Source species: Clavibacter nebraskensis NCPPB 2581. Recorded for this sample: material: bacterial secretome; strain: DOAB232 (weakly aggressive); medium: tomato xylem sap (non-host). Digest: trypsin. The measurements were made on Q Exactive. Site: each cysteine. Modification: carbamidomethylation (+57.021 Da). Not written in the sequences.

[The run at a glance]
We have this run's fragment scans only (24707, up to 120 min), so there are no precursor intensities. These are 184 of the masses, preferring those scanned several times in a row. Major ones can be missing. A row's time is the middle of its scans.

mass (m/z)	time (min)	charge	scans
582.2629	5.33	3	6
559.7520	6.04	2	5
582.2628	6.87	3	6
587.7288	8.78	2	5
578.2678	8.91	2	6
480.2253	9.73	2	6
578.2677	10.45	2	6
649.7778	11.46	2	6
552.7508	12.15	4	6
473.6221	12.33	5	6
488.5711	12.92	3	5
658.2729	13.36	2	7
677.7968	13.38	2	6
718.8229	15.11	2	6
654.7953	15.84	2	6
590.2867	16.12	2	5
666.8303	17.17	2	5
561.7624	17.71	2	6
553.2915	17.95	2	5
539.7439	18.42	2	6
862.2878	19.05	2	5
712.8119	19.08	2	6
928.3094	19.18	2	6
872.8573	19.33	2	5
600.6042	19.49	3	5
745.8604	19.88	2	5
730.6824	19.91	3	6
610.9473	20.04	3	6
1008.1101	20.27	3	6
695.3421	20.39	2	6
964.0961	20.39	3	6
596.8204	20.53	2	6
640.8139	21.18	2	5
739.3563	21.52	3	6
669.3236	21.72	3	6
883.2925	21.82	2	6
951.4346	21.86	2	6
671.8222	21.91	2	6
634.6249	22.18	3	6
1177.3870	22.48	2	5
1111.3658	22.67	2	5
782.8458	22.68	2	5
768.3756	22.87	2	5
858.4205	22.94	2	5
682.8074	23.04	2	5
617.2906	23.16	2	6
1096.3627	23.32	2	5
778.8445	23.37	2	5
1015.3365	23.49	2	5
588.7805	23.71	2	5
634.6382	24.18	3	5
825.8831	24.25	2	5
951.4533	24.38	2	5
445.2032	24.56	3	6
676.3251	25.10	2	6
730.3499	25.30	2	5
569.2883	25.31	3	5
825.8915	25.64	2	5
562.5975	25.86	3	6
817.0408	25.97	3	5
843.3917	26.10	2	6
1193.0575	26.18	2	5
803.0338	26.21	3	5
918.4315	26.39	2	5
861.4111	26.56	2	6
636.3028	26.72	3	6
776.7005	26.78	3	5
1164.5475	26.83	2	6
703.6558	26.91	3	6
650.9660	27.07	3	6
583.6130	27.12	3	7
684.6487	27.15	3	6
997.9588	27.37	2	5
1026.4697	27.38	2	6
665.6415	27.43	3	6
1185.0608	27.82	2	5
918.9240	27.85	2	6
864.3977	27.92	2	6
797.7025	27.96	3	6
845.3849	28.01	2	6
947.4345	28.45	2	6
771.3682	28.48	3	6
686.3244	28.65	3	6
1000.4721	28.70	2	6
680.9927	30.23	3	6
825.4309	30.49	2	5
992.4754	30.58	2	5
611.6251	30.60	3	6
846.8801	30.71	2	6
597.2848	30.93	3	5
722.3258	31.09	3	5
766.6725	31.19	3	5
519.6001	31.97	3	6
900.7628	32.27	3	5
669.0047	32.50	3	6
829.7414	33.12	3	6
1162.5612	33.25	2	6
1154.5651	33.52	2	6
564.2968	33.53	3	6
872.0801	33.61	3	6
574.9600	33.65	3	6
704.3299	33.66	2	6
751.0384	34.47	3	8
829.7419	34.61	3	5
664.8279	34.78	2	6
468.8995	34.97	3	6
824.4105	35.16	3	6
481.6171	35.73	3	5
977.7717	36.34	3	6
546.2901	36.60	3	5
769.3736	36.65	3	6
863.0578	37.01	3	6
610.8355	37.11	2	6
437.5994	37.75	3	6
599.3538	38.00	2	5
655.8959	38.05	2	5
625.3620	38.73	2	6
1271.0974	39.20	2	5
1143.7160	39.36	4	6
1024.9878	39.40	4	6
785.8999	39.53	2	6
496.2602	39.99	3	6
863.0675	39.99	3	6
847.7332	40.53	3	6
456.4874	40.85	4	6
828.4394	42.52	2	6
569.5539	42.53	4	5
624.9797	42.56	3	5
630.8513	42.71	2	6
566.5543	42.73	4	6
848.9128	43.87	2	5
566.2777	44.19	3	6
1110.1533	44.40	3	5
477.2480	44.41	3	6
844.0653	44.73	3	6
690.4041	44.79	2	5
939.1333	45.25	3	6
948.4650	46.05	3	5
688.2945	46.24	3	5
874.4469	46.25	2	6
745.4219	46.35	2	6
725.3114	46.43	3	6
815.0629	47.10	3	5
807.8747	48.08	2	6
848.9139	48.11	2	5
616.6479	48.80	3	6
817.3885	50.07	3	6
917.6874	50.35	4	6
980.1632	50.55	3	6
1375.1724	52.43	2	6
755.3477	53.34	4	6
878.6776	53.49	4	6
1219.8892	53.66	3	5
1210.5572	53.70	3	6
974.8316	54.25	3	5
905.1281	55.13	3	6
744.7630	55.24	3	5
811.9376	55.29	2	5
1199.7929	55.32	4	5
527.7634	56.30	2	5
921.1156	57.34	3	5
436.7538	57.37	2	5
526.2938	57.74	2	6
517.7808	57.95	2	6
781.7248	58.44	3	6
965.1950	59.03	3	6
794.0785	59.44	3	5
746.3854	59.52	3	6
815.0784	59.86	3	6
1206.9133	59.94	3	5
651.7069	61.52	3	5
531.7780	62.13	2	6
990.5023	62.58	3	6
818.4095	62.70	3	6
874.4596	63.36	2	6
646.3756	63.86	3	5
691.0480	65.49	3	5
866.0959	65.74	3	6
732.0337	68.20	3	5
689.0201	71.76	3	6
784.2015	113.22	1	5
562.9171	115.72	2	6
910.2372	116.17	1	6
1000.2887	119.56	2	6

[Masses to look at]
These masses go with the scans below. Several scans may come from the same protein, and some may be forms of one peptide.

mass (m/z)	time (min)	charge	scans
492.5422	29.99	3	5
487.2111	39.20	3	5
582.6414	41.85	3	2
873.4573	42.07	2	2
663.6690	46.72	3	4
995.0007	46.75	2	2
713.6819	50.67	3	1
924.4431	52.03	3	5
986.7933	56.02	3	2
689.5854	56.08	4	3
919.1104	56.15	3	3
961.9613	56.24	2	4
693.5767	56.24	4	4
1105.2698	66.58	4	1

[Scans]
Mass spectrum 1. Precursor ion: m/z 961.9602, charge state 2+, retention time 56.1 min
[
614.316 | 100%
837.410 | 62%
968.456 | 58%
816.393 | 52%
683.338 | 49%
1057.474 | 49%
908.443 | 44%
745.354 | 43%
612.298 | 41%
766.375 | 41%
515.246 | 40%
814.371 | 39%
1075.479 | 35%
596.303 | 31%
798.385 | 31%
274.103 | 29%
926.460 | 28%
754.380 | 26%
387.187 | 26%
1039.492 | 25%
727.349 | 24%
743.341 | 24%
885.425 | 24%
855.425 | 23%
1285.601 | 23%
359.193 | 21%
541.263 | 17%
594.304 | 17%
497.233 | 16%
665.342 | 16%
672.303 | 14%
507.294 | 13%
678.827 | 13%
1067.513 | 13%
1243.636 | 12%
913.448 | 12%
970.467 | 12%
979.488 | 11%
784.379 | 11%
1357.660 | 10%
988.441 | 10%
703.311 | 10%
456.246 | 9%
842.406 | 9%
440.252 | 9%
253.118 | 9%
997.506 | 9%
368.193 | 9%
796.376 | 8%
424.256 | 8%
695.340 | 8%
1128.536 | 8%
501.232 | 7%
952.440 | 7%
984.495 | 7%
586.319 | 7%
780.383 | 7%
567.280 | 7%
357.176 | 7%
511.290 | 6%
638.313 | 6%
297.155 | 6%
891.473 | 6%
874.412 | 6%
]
Peptide call: SADIQVMAGDSPLAAATAAY, 99%
Source protein: Conserved secreted protein (CMN_00466, A0AAI8ZGD3)
Ion assignments:
253.118,y2
567.280,y6
638.313,y7
274.103,b3
387.187,b4
515.246,b5
614.316,b6
745.354,b7
816.393,b8
988.441,b10
1075.479,b11
1285.601,b13
497.233,b5-18
596.303,b6-18
727.349,b7-18
798.385,b8-18
359.193,a4
586.319,a6
357.176,internal DIQ
424.256,internal PLAAA
456.246,internal DIQV

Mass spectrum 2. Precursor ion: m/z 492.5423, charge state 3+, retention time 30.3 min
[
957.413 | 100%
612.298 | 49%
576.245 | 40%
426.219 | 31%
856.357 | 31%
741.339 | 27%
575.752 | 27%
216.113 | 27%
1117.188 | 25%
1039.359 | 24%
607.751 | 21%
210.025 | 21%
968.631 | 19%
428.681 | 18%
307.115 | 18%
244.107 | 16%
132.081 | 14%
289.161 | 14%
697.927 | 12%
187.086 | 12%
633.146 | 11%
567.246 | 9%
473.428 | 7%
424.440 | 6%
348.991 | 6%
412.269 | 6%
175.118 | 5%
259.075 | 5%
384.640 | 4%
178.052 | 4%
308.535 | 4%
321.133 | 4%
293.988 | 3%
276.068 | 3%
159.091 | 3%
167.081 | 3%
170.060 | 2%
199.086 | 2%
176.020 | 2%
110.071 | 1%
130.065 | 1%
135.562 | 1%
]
Peptide call: GWQM[Oxidation]TDEWHNR, 99%
Source protein: Conserved secreted protein (CMN_00466, A0AAI8ZGD3)
Ion assignments:
175.118,y1
289.161,y2
426.219,y3
612.298,y4
741.339,y5
957.413,y7
244.107,b2
607.751,y9-18^2+
216.113,a2
110.071,H immonium
159.091,W immonium

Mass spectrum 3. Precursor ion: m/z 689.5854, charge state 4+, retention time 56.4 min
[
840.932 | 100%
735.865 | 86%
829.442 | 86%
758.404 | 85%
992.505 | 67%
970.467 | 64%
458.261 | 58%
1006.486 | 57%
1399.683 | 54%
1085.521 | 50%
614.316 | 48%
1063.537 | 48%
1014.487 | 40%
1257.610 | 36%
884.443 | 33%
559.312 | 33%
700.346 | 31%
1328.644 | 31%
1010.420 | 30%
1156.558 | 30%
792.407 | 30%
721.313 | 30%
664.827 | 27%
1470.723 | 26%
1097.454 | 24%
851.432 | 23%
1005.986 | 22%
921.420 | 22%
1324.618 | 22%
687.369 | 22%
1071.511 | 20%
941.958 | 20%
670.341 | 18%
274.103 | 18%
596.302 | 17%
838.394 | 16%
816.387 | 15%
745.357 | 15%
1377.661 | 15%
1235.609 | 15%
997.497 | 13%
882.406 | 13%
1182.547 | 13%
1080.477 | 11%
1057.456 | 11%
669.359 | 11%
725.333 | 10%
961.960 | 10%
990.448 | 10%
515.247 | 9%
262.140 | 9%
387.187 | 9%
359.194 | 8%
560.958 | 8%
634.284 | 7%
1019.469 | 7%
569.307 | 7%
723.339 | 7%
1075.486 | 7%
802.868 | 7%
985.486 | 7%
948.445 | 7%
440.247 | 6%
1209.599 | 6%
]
Peptide call: no reliable match

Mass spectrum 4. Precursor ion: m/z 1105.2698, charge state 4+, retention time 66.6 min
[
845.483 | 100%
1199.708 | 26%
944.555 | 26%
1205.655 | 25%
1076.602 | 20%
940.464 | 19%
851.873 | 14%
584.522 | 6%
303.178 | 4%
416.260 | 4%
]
Peptide call: QLQYALAHWDAYNLEEYGNFNPSGGDCVNFVSQTLIQR, 60%
Source protein: Conserved secreted protein (CMN_00466, A0AAI8ZGD3), if the peptide is right
Ion assignments:
303.178,y2
416.260,y3
845.483,y7
944.555,y8
1205.655,y10

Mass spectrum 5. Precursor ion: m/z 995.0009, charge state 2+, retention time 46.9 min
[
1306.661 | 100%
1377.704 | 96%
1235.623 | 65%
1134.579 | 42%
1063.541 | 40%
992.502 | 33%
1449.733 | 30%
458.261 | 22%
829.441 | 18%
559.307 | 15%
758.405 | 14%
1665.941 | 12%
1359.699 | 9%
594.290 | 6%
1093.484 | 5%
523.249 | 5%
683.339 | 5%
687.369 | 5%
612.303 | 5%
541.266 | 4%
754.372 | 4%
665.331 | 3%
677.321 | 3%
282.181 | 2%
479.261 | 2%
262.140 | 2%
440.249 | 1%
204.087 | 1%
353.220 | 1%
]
Peptide call: AGDSPLAAATAAYAAQTPVDK, 99%
Source protein: Conserved secreted protein (CMN_00466, A0AAI8ZGD3)
Ion assignments:
262.140,y2
458.261,y4
559.307,y5
687.369,y6
758.405,y7
829.441,y8
992.502,y9
1063.541,y10
1134.579,y11
1235.623,y12
1306.661,y13
1377.704,y14
541.266,b6
612.303,b7
683.339,b8
754.372,b9
440.249,y4-18
1359.699,y14-18
523.249,b6-18
594.290,b7-18
665.331,b8-18
282.181,internal PLA
353.220,internal PLAA

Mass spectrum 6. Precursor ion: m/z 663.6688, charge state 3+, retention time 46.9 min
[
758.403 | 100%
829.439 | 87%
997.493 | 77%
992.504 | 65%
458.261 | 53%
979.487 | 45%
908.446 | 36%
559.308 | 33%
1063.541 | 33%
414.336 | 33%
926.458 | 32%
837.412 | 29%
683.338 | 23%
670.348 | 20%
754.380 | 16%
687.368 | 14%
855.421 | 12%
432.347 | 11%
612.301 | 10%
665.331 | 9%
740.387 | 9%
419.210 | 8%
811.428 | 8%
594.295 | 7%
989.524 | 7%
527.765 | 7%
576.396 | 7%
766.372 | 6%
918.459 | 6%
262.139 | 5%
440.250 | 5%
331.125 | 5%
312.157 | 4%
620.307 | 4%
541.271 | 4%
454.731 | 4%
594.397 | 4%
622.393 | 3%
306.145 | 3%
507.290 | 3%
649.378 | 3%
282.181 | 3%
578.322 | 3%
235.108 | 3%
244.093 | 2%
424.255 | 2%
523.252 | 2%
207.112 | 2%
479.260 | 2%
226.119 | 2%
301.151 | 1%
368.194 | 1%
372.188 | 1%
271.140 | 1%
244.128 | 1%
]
The same neutral mass as scan 5, in a different charge state and at about the same time. Recurring here: scan 5's y2, y4, y5, y6, y7, y8, y9 and y10.
Peptide call: AGDSPLAAATAAYAAQTPVDK, 99%
Source protein: Conserved secreted protein (CMN_00466, A0AAI8ZGD3)
Ion assignments:
262.139,y2
458.261,y4
559.308,y5
687.368,y6
758.403,y7
829.439,y8
992.504,y9
1063.541,y10
244.093,b3
331.125,b4
612.301,b7
683.338,b8
754.380,b9
855.421,b10
926.458,b11
997.493,b12
244.128,y2-18
440.250,y4-18
740.387,y7-18
811.428,y8-18
523.252,b6-18
665.331,b8-18
837.412,b10-18
908.446,b11-18
979.487,b12-18
207.112,internal AY-28
235.108,internal AY
271.140,internal AAQ
282.181,internal PLA
301.151,internal AQT
306.145,internal AAY
312.157,internal PVD
372.188,internal AAQT
424.255,internal PLAAA

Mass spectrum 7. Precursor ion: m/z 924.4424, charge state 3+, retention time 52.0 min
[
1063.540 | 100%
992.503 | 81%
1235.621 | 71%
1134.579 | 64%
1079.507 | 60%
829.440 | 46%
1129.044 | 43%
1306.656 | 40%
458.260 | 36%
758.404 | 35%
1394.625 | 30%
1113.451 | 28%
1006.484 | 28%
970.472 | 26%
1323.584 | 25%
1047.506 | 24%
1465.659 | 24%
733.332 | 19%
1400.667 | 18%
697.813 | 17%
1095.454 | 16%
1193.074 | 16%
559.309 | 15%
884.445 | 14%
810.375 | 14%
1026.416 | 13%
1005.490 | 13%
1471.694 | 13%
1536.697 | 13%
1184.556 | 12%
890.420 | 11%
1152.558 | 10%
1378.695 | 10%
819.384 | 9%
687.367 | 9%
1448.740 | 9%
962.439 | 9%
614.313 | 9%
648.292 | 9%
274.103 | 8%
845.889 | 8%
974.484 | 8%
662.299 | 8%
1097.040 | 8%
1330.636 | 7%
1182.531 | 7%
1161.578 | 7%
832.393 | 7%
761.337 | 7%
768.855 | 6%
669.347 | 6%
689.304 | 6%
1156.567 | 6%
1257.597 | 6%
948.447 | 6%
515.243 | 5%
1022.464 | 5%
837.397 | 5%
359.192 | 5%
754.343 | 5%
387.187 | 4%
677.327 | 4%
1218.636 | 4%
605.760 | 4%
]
Relative to scan 5, this peptide measures about 782.32 Da heavier. The peaks in common include scan 5's y6, y7, y8, y9, y10, y11, y12 and y13. Moved by the same mass: scan 5's b6 to 1323.584 (b13 here), b7 to 1394.625 (b14 here), b8 to 1465.659 (b15 here), b9 to 1536.697 (b16 here).
Peptide call: SADIQVM[Oxidation]AGDSPLAAATAAYAAQTPVDK with a sodium ion in place of a proton (+21.982 Da) (unlocalised), 90%
Source protein: Conserved secreted protein (CMN_00466, A0AAI8ZGD3)
Ion assignments:
458.260,y4
559.309,y5
687.367,y6
758.404,y7
829.440,y8
992.503,y9
1063.540,y10
1134.579,y11
1235.621,y12
1306.656,y13
1448.740,y15
970.472,y20^2+
1079.507,y22^2+
1129.044,y23^2+
1193.074,y24^2+
274.103,b3
387.187,b4
515.243,b5
614.313,b6
832.393,b8
1026.416,b10
1113.451,b11
1323.584,b13
1394.625,b14
1465.659,b15
1536.697,b16
1047.506,y22-64^2+
1097.040,y23-64^2+
1184.556,y24-17^2+
359.192,a4

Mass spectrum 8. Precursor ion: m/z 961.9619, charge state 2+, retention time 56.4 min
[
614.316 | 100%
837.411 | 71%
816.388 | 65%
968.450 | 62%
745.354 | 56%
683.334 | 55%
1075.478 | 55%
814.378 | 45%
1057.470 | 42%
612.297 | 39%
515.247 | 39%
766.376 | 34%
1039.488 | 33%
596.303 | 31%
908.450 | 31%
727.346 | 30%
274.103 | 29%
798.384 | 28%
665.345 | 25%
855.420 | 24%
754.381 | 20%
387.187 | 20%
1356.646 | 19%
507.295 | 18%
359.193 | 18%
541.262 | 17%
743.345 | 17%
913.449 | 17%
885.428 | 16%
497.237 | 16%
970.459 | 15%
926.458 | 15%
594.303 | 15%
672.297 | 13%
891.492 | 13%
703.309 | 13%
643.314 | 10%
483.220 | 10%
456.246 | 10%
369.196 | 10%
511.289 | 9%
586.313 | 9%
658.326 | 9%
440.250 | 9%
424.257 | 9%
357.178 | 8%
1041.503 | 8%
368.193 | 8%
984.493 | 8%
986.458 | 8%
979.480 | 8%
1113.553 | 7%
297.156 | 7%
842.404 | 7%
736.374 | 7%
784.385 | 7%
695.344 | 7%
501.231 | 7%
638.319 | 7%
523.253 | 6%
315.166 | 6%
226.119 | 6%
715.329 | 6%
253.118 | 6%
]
The same precursor as scan 1 and at about the same time. Shared peaks include scan 1's b4, b5, b6, b7, b8, b11, y2 and y7.
Peptide call: SADIQVMAGDSPLAAATAAY, 99%
Source protein: Conserved secreted protein (CMN_00466, A0AAI8ZGD3)
Ion assignments:
253.118,y2
638.319,y7
274.103,b3
387.187,b4
515.247,b5
614.316,b6
745.354,b7
816.388,b8
1075.478,b11
1356.646,b14
497.237,b5-18
596.303,b6-18
727.346,b7-18
798.384,b8-18
1057.470,b11-18
359.193,a4
315.166,internal AAAT
357.178,internal DIQ
424.257,internal PLAAA
456.246,internal DIQV

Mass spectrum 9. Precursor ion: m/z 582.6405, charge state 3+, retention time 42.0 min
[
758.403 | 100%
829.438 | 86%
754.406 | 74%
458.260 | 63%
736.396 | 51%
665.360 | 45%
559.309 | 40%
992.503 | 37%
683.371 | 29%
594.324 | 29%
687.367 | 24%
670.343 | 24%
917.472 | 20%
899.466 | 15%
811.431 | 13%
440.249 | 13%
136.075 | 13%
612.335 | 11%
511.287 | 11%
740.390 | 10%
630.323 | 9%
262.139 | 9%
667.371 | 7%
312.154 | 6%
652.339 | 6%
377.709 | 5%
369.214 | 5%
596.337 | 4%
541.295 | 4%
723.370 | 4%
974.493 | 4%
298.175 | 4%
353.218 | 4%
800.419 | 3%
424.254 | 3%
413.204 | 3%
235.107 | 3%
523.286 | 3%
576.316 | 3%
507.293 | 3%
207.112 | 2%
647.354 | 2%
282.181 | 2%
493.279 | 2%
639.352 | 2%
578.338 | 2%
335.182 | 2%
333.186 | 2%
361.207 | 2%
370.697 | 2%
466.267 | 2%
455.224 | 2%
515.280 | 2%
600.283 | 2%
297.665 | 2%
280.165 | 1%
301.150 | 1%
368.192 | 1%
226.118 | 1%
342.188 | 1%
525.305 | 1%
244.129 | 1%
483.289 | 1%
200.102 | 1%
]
Against scan 6, this peptide measures about 243.08 Da lighter. The peaks in common include scan 6's y2, y4, y5, y6, y7, y8 and y9. Shifted by that mass: that scan's b7 to 369.214 (b4 here), b8 to 440.249 (b5 here), b9 to 511.287 (b6 here), b10 to 612.335 (b7 here), b11 to 683.371 (b8 here).
Peptide call: SPLAAATAAYAAQTPVDK, 99%
Source protein: Conserved secreted protein (CMN_00466, A0AAI8ZGD3)
Ion assignments:
262.139,y2
361.207,y3
458.260,y4
559.309,y5
687.367,y6
758.403,y7
829.438,y8
992.503,y9
298.175,b3
369.214,b4
440.249,b5
511.287,b6
612.335,b7
683.371,b8
754.406,b9
917.472,b10
244.129,y2-18
541.295,y5-18
670.343,y6-17
335.182,y6-18^2+
740.390,y7-18
370.697,y7-18^2+
811.431,y8-18
974.493,y9-18
280.165,b3-18
493.279,b6-18
594.324,b7-18
665.360,b8-18
736.396,b9-18
899.466,b10-18
483.289,a6
200.102,internal AQ
207.112,internal AY-28
235.107,internal AY
282.181,internal PLA
301.150,internal AQT
312.154,internal PVD
353.218,internal PLAA
413.204,internal TPVD
424.254,internal PLAAA
525.305,internal PLAAAT
136.075,Y immonium

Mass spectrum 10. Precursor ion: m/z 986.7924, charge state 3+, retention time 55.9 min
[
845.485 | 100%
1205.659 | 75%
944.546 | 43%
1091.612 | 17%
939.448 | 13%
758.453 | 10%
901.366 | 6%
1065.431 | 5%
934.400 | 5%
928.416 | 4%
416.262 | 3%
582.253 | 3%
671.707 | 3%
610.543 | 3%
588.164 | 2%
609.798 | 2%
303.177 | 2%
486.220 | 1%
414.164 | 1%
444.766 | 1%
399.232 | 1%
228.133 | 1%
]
Peptide call: NLEEYGNFNPSGGDCVNFVSQTLIQR, 90%
Source protein: Conserved secreted protein (CMN_00466, A0AAI8ZGD3)
Ion assignments:
303.177,y2
416.262,y3
758.453,y6
845.485,y7
944.546,y8
1091.612,y9
1205.659,y10
939.448,y17^2+
228.133,b2
486.220,b4
399.232,y3-17

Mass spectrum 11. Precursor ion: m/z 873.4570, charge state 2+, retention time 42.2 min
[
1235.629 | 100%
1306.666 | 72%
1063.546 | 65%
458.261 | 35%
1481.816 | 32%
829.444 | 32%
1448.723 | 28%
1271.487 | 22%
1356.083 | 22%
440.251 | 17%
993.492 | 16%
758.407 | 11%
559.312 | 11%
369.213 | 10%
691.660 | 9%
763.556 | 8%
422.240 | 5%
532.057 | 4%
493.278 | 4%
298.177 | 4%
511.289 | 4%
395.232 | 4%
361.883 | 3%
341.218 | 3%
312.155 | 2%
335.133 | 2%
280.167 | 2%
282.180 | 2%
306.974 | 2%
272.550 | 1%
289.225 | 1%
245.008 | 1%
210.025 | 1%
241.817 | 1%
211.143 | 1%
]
The same neutral mass as scan 9, at another charge and at about the same time. Shared peaks include scan 9's b3, b4, b5, b6, y4, y5, y7 and y8.
Peptide call: SPLAAATAAYAAQTPVDK, 99%
Source protein: Conserved secreted protein (CMN_00466, A0AAI8ZGD3)
Ion assignments:
458.261,y4
559.312,y5
758.407,y7
829.444,y8
1063.546,y10
1235.629,y12
1306.666,y13
298.177,b3
369.213,b4
440.251,b5
511.289,b6
280.167,b3-18
422.240,b5-18
493.278,b6-18
341.218,a4
211.143,internal PL
282.180,internal PLA
312.155,internal PVD

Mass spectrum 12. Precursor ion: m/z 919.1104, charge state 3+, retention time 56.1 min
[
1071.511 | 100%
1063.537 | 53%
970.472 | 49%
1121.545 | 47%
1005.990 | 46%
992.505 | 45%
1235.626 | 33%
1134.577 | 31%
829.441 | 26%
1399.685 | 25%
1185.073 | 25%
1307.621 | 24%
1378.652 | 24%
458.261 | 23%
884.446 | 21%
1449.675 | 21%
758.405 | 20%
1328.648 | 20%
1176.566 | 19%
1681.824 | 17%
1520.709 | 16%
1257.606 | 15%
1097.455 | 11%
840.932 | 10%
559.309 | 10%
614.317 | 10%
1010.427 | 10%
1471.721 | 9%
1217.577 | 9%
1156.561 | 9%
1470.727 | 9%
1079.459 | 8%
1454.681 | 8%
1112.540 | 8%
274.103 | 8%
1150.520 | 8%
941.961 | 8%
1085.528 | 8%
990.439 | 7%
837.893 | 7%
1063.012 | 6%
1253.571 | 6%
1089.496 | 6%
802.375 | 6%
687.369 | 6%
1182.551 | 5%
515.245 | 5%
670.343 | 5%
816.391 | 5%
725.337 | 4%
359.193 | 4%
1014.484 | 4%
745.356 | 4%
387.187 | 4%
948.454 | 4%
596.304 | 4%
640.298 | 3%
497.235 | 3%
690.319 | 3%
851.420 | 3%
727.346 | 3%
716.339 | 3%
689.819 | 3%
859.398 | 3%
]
Peptide call: unidentified

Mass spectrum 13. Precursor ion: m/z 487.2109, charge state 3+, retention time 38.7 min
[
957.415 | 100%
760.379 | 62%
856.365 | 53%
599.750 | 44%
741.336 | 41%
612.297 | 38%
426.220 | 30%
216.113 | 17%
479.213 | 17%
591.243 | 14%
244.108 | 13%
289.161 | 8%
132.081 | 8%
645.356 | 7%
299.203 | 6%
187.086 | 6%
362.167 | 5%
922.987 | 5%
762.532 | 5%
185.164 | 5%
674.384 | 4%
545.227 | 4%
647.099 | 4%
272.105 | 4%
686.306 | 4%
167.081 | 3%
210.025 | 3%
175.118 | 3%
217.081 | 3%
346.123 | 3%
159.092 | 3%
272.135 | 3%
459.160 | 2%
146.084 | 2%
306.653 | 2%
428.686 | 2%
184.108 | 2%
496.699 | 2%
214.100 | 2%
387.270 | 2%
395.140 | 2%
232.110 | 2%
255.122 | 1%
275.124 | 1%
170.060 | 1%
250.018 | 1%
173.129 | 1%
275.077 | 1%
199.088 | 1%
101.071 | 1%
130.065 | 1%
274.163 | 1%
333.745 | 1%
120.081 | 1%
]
Relative to scan 2, this peptide measures about 15.99 Da lighter. Recurring here: scan 2's b2, y1, y2, y3, y4, y5 and y7.
Peptide call: GWQMTDEWHNR, 99%
Source protein: Conserved secreted protein (CMN_00466, A0AAI8ZGD3)
Ion assignments:
175.118,y1
289.161,y2
426.220,y3
612.297,y4
306.653,y4^2+
741.336,y5
856.365,y6
428.686,y6^2+
957.415,y7
479.213,y7^2+
244.108,b2
272.135,y2-17
362.167,y5-18^2+
599.750,y9-18^2+
216.113,a2
217.081,internal TD
346.123,internal TDE
101.071,Q immonium
159.092,W immonium

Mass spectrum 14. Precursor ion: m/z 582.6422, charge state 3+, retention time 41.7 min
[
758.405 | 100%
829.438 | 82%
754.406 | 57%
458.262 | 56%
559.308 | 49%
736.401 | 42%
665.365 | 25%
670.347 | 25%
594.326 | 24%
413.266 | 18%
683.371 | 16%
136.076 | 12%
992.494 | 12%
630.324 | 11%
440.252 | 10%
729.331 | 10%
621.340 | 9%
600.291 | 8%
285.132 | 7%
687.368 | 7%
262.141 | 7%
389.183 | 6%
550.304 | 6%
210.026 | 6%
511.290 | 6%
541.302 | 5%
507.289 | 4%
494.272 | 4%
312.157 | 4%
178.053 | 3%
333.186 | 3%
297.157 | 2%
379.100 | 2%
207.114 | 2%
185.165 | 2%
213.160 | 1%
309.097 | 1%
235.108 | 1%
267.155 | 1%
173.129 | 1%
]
The same precursor as scan 9 and at about the same time. Recurring here: scan 9's b9, y2, y4, y5, y6, y7, y8 and y9.
Peptide call: SPLAAATAAYAAQTPVDK, 99%
Source protein: Conserved secreted protein (CMN_00466, A0AAI8ZGD3)
Ion assignments:
262.141,y2
458.262,y4
559.308,y5
687.368,y6
758.405,y7
829.438,y8
992.494,y9
440.252,b5
511.290,b6
683.371,b8
754.406,b9
541.302,y5-18
670.347,y6-17
594.326,b7-18
665.365,b8-18
736.401,b9-18
207.114,internal AY-28
235.108,internal AY
312.157,internal PVD
136.076,Y immonium

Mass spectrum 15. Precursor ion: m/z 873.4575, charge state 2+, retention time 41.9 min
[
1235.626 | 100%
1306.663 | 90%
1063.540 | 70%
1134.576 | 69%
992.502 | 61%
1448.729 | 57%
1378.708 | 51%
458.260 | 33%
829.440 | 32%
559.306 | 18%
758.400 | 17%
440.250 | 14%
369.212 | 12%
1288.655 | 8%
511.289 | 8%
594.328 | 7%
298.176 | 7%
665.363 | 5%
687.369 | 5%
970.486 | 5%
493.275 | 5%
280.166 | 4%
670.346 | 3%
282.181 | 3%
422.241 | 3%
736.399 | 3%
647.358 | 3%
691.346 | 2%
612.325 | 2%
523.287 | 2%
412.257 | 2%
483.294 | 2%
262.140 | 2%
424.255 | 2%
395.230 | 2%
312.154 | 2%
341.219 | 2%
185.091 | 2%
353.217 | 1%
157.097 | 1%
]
Same neutral mass as scan 9, at another charge and at about the same time. Recurring here: that scan's b6, y2, y4, y5, y6, y7, y8 and y9.
Peptide call: SPLAAATAAYAAQTPVDK, 99%
Source protein: Conserved secreted protein (CMN_00466, A0AAI8ZGD3)
Ion assignments:
262.140,y2
458.260,y4
559.306,y5
687.369,y6
758.400,y7
829.440,y8
992.502,y9
1063.540,y10
1134.576,y11
1235.626,y12
1306.663,y13
1448.729,y15
185.091,b2
298.176,b3
369.212,b4
440.250,b5
511.289,b6
1288.655,b14
670.346,y6-17
280.166,b3-18
422.241,b5-18
493.275,b6-18
594.328,b7-18
665.363,b8-18
736.399,b9-18
157.097,a2
341.219,a4
412.257,a5
483.294,a6
282.181,internal PLA
312.154,internal PVD
353.217,internal PLAA
424.255,internal PLAAA

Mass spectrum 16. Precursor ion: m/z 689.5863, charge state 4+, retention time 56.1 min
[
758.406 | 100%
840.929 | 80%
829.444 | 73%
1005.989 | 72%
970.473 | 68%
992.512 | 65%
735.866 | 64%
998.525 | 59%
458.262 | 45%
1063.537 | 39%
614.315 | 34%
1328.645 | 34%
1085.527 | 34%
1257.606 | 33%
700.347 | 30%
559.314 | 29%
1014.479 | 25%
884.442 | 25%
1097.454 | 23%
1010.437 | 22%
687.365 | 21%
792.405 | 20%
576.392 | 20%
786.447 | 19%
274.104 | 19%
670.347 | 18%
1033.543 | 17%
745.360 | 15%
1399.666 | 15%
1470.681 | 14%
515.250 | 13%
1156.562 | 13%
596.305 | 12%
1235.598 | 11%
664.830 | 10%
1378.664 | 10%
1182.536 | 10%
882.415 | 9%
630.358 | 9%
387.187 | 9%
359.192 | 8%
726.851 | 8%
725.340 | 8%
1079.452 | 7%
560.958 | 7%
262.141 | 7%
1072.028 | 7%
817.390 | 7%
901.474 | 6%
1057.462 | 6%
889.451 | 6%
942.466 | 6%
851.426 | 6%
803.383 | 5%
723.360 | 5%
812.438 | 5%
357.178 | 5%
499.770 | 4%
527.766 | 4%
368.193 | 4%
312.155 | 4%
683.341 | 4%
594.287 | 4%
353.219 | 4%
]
Peptide call: not identified

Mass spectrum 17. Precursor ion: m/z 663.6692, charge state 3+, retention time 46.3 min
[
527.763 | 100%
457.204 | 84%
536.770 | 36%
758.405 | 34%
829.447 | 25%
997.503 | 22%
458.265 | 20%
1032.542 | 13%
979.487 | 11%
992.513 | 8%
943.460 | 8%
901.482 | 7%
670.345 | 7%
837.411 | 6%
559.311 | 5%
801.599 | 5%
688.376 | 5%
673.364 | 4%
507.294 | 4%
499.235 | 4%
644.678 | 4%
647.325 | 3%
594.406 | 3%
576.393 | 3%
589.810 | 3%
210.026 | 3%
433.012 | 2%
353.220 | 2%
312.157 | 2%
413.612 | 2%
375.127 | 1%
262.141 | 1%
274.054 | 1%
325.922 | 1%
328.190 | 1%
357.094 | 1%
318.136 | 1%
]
The same precursor as scan 6. Shared peaks include that scan's b12, y2, y4, y5, y7, y8 and y9.
Peptide call: AGDSPLAAATAAYAAQTPVDK, 90%
Source protein: Conserved secreted protein (CMN_00466, A0AAI8ZGD3)
Ion assignments:
262.141,y2
458.265,y4
559.311,y5
758.405,y7
829.447,y8
992.513,y9
997.503,b12
670.345,y6-17
837.411,b10-18
979.487,b12-18
312.157,internal PVD
353.220,internal PLAA

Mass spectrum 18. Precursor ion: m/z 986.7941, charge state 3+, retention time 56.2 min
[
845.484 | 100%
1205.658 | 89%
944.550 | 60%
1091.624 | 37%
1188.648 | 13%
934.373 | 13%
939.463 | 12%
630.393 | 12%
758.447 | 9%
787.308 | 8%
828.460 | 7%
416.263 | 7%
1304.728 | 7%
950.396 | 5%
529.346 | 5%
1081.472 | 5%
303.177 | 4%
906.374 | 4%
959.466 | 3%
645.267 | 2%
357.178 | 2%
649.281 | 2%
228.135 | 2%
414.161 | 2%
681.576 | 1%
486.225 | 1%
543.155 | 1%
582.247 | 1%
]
Same precursor as scan 10 and at about the same time. The peaks in common include that scan's y2, y3, y6, y7, y8, y9, y10 and y17^2+.
Peptide call: NLEEYGNFNPSGGDCVNFVSQTLIQR, 99%
Source protein: Conserved secreted protein (CMN_00466, A0AAI8ZGD3)
Ion assignments:
303.177,y2
416.263,y3
529.346,y4
630.393,y5
758.447,y6
845.484,y7
944.550,y8
1091.624,y9
1205.658,y10
1304.728,y11
939.463,y17^2+
228.135,b2
357.178,b3
486.225,b4
649.281,b5
1081.472,b9
828.460,y7-17
1188.648,y10-17
950.396,b8-17
414.161,internal PSGGD

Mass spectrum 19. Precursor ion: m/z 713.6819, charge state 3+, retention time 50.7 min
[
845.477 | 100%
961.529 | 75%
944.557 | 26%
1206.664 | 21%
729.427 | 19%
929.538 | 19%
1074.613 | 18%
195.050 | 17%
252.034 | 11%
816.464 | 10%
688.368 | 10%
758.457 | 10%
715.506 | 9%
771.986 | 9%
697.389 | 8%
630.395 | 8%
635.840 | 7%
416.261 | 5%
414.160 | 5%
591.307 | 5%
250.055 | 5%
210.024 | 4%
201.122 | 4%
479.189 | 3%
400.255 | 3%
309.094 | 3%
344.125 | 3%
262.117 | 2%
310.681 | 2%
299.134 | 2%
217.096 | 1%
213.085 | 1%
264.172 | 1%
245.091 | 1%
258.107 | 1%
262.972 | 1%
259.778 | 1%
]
Relative to scan 10, the neutral mass is about 819.33 Da lighter. The peaks in common include scan 10's y3, y6, y7 and y8.
Peptide call: FNPSGGDCVNFVSQTLIQR, 90%
Source protein: Conserved secreted protein (CMN_00466, A0AAI8ZGD3)
Ion assignments:
416.261,y3
630.395,y5
758.457,y6
845.477,y7
944.557,y8
262.117,b2
1074.613,y9-17
245.091,b2-17
299.134,internal NPS
414.160,internal PSGGD

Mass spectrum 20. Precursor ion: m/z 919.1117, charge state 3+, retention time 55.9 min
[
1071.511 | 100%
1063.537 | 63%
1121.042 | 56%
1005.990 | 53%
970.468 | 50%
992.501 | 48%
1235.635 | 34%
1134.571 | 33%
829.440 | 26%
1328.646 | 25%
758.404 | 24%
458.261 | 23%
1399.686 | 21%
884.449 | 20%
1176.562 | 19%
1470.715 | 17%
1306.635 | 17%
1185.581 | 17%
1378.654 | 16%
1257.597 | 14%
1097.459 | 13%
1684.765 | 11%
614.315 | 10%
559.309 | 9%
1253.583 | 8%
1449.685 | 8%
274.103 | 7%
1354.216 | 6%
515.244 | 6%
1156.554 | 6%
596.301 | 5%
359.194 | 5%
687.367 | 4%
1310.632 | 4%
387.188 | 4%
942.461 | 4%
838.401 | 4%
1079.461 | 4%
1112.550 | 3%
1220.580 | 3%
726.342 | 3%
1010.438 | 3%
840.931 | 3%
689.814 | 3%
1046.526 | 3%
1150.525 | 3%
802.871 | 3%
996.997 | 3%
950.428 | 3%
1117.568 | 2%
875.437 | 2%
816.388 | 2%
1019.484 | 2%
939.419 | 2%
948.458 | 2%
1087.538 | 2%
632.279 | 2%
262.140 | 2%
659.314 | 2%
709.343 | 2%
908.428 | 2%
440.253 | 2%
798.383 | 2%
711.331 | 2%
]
Peptide call: no reliable match

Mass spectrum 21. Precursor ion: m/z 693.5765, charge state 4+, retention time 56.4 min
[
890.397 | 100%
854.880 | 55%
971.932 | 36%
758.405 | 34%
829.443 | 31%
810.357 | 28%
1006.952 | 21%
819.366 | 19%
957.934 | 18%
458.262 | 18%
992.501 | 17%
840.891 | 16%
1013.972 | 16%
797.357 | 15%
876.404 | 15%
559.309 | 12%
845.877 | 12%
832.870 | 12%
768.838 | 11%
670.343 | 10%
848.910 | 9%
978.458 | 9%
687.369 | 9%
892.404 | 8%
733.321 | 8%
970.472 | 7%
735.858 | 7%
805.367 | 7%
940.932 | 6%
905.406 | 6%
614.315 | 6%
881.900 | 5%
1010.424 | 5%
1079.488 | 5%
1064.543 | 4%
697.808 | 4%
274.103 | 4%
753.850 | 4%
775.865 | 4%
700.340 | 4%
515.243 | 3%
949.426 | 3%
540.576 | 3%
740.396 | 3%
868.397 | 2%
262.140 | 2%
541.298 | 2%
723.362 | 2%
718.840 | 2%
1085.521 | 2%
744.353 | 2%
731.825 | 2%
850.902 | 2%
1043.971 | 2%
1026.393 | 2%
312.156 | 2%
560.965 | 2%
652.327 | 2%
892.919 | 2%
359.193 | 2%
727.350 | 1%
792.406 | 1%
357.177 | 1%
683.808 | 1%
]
Peptide call: SADIQVMAGDSPLAAATAAYAAQTPVDK, carrying a calcium ion in place of two protons (+37.947 Da) at an undetermined site, 40%
Source protein: Conserved secreted protein (CMN_00466, A0AAI8ZGD3), if the peptide is right
Ion assignments:
262.140,y2
458.262,y4
559.309,y5
687.369,y6
758.405,y7
829.443,y8
992.501,y9
978.458,y20^2+
1013.972,y21^2+
1079.488,y22^2+
274.103,b3
515.243,b5
614.315,b6
1026.393,b10
541.298,y5-18
670.343,y6-17
740.396,y7-18
940.932,y19-18^2+
727.350,b7-18
312.156,internal PVD
357.177,internal DIQ

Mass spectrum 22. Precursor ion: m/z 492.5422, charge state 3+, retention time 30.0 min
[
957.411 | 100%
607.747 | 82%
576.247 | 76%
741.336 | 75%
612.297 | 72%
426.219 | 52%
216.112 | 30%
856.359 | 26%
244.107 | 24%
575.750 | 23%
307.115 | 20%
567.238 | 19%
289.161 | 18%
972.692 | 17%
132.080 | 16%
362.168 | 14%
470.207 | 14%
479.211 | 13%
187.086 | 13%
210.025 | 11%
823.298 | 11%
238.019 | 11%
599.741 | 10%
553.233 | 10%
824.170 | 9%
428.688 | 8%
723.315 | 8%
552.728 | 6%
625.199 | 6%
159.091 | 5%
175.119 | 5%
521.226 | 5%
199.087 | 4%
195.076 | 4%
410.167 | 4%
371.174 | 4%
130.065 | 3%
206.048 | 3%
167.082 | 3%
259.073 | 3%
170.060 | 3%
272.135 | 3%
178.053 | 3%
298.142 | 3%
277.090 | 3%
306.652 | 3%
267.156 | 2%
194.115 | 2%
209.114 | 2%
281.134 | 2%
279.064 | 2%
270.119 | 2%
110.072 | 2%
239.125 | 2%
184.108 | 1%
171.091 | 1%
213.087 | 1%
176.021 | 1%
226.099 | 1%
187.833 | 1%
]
The same precursor as scan 2 and at about the same time. Shared peaks include that scan's b2, y1, y2, y3, y4, y5 and y7.
Peptide call: GWQM[Oxidation]TDEWHNR, 99%
Source protein: Conserved secreted protein (CMN_00466, A0AAI8ZGD3)
Ion assignments:
175.119,y1
289.161,y2
426.219,y3
612.297,y4
306.652,y4^2+
741.336,y5
371.174,y5^2+
856.359,y6
428.688,y6^2+
957.411,y7
479.211,y7^2+
552.728,y8^2+
244.107,b2
272.135,y2-17
298.142,y4-17^2+
362.168,y5-18^2+
470.207,y7-18^2+
607.747,y9-18^2+
226.099,b2-18
216.112,a2
110.072,H immonium
159.091,W immonium

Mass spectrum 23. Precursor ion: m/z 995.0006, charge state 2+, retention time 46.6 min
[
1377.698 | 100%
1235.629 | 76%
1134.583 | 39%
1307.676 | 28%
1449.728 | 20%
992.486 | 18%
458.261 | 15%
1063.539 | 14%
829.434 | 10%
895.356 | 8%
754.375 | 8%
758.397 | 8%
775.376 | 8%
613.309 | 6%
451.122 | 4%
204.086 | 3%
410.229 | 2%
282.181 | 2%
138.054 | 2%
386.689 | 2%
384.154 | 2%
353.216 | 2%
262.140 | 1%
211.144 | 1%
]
Same precursor as scan 5 and at about the same time. The peaks in common include scan 5's y4, y7, y8, y9, y10, y11, y12 and y14.
Peptide call: AGDSPLAAATAAYAAQTPVDK, 90%
Source protein: Conserved secreted protein (CMN_00466, A0AAI8ZGD3)
Ion assignments:
262.140,y2
458.261,y4
758.397,y7
829.434,y8
992.486,y9
1063.539,y10
1134.583,y11
1235.629,y12
1377.698,y14
754.375,b9
211.144,internal PL
282.181,internal PLA
353.216,internal PLAA

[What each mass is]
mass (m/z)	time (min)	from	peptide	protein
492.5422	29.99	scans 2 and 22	GWQM[Oxidation]TDEWHNR	Conserved secreted protein (A0AAI8ZGD3)
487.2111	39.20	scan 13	GWQMTDEWHNR	Conserved secreted protein (A0AAI8ZGD3)
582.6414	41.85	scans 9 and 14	SPLAAATAAYAAQTPVDK	Conserved secreted protein (A0AAI8ZGD3)
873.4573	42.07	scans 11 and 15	SPLAAATAAYAAQTPVDK	Conserved secreted protein (A0AAI8ZGD3)
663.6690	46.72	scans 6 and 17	AGDSPLAAATAAYAAQTPVDK	Conserved secreted protein (A0AAI8ZGD3)
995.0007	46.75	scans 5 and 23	AGDSPLAAATAAYAAQTPVDK	Conserved secreted protein (A0AAI8ZGD3)
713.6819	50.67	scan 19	FNPSGGDCVNFVSQTLIQR	Conserved secreted protein (A0AAI8ZGD3)
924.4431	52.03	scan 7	SADIQVM[Oxidation]AGDSPLAAATAAYAAQTPVDK with a sodium ion in place of a proton (+21.982 Da); the site is not settled	Conserved secreted protein (A0AAI8ZGD3)
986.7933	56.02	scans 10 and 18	NLEEYGNFNPSGGDCVNFVSQTLIQR	Conserved secreted protein (A0AAI8ZGD3)
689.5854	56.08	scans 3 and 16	no label	-
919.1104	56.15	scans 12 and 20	no label	-
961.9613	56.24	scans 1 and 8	SADIQVMAGDSPLAAATAAY	Conserved secreted protein (A0AAI8ZGD3)
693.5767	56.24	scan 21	SADIQVMAGDSPLAAATAAYAAQTPVDK and a calcium ion in place of two protons (+37.947 Da), position not fixed by the fragments (only a guess)	Conserved secreted protein (A0AAI8ZGD3), if the peptide is right
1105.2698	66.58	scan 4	QLQYALAHWDAYNLEEYGNFNPSGGDCVNFVSQTLIQR (uncertain)	Conserved secreted protein (A0AAI8ZGD3), if the peptide is right

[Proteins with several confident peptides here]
- Scans 1, 2, 5, 6, 7, 8, 9, 10, 11, 13, 14, 15, 17, 18, 19, 22 and 23: 7 peptides of Conserved secreted protein (CMN_00466, A0AAI8ZGD3). These scans cover residues 115-142 and 155-191 of its 298 residues. Scans 4 and 21 may belong here too.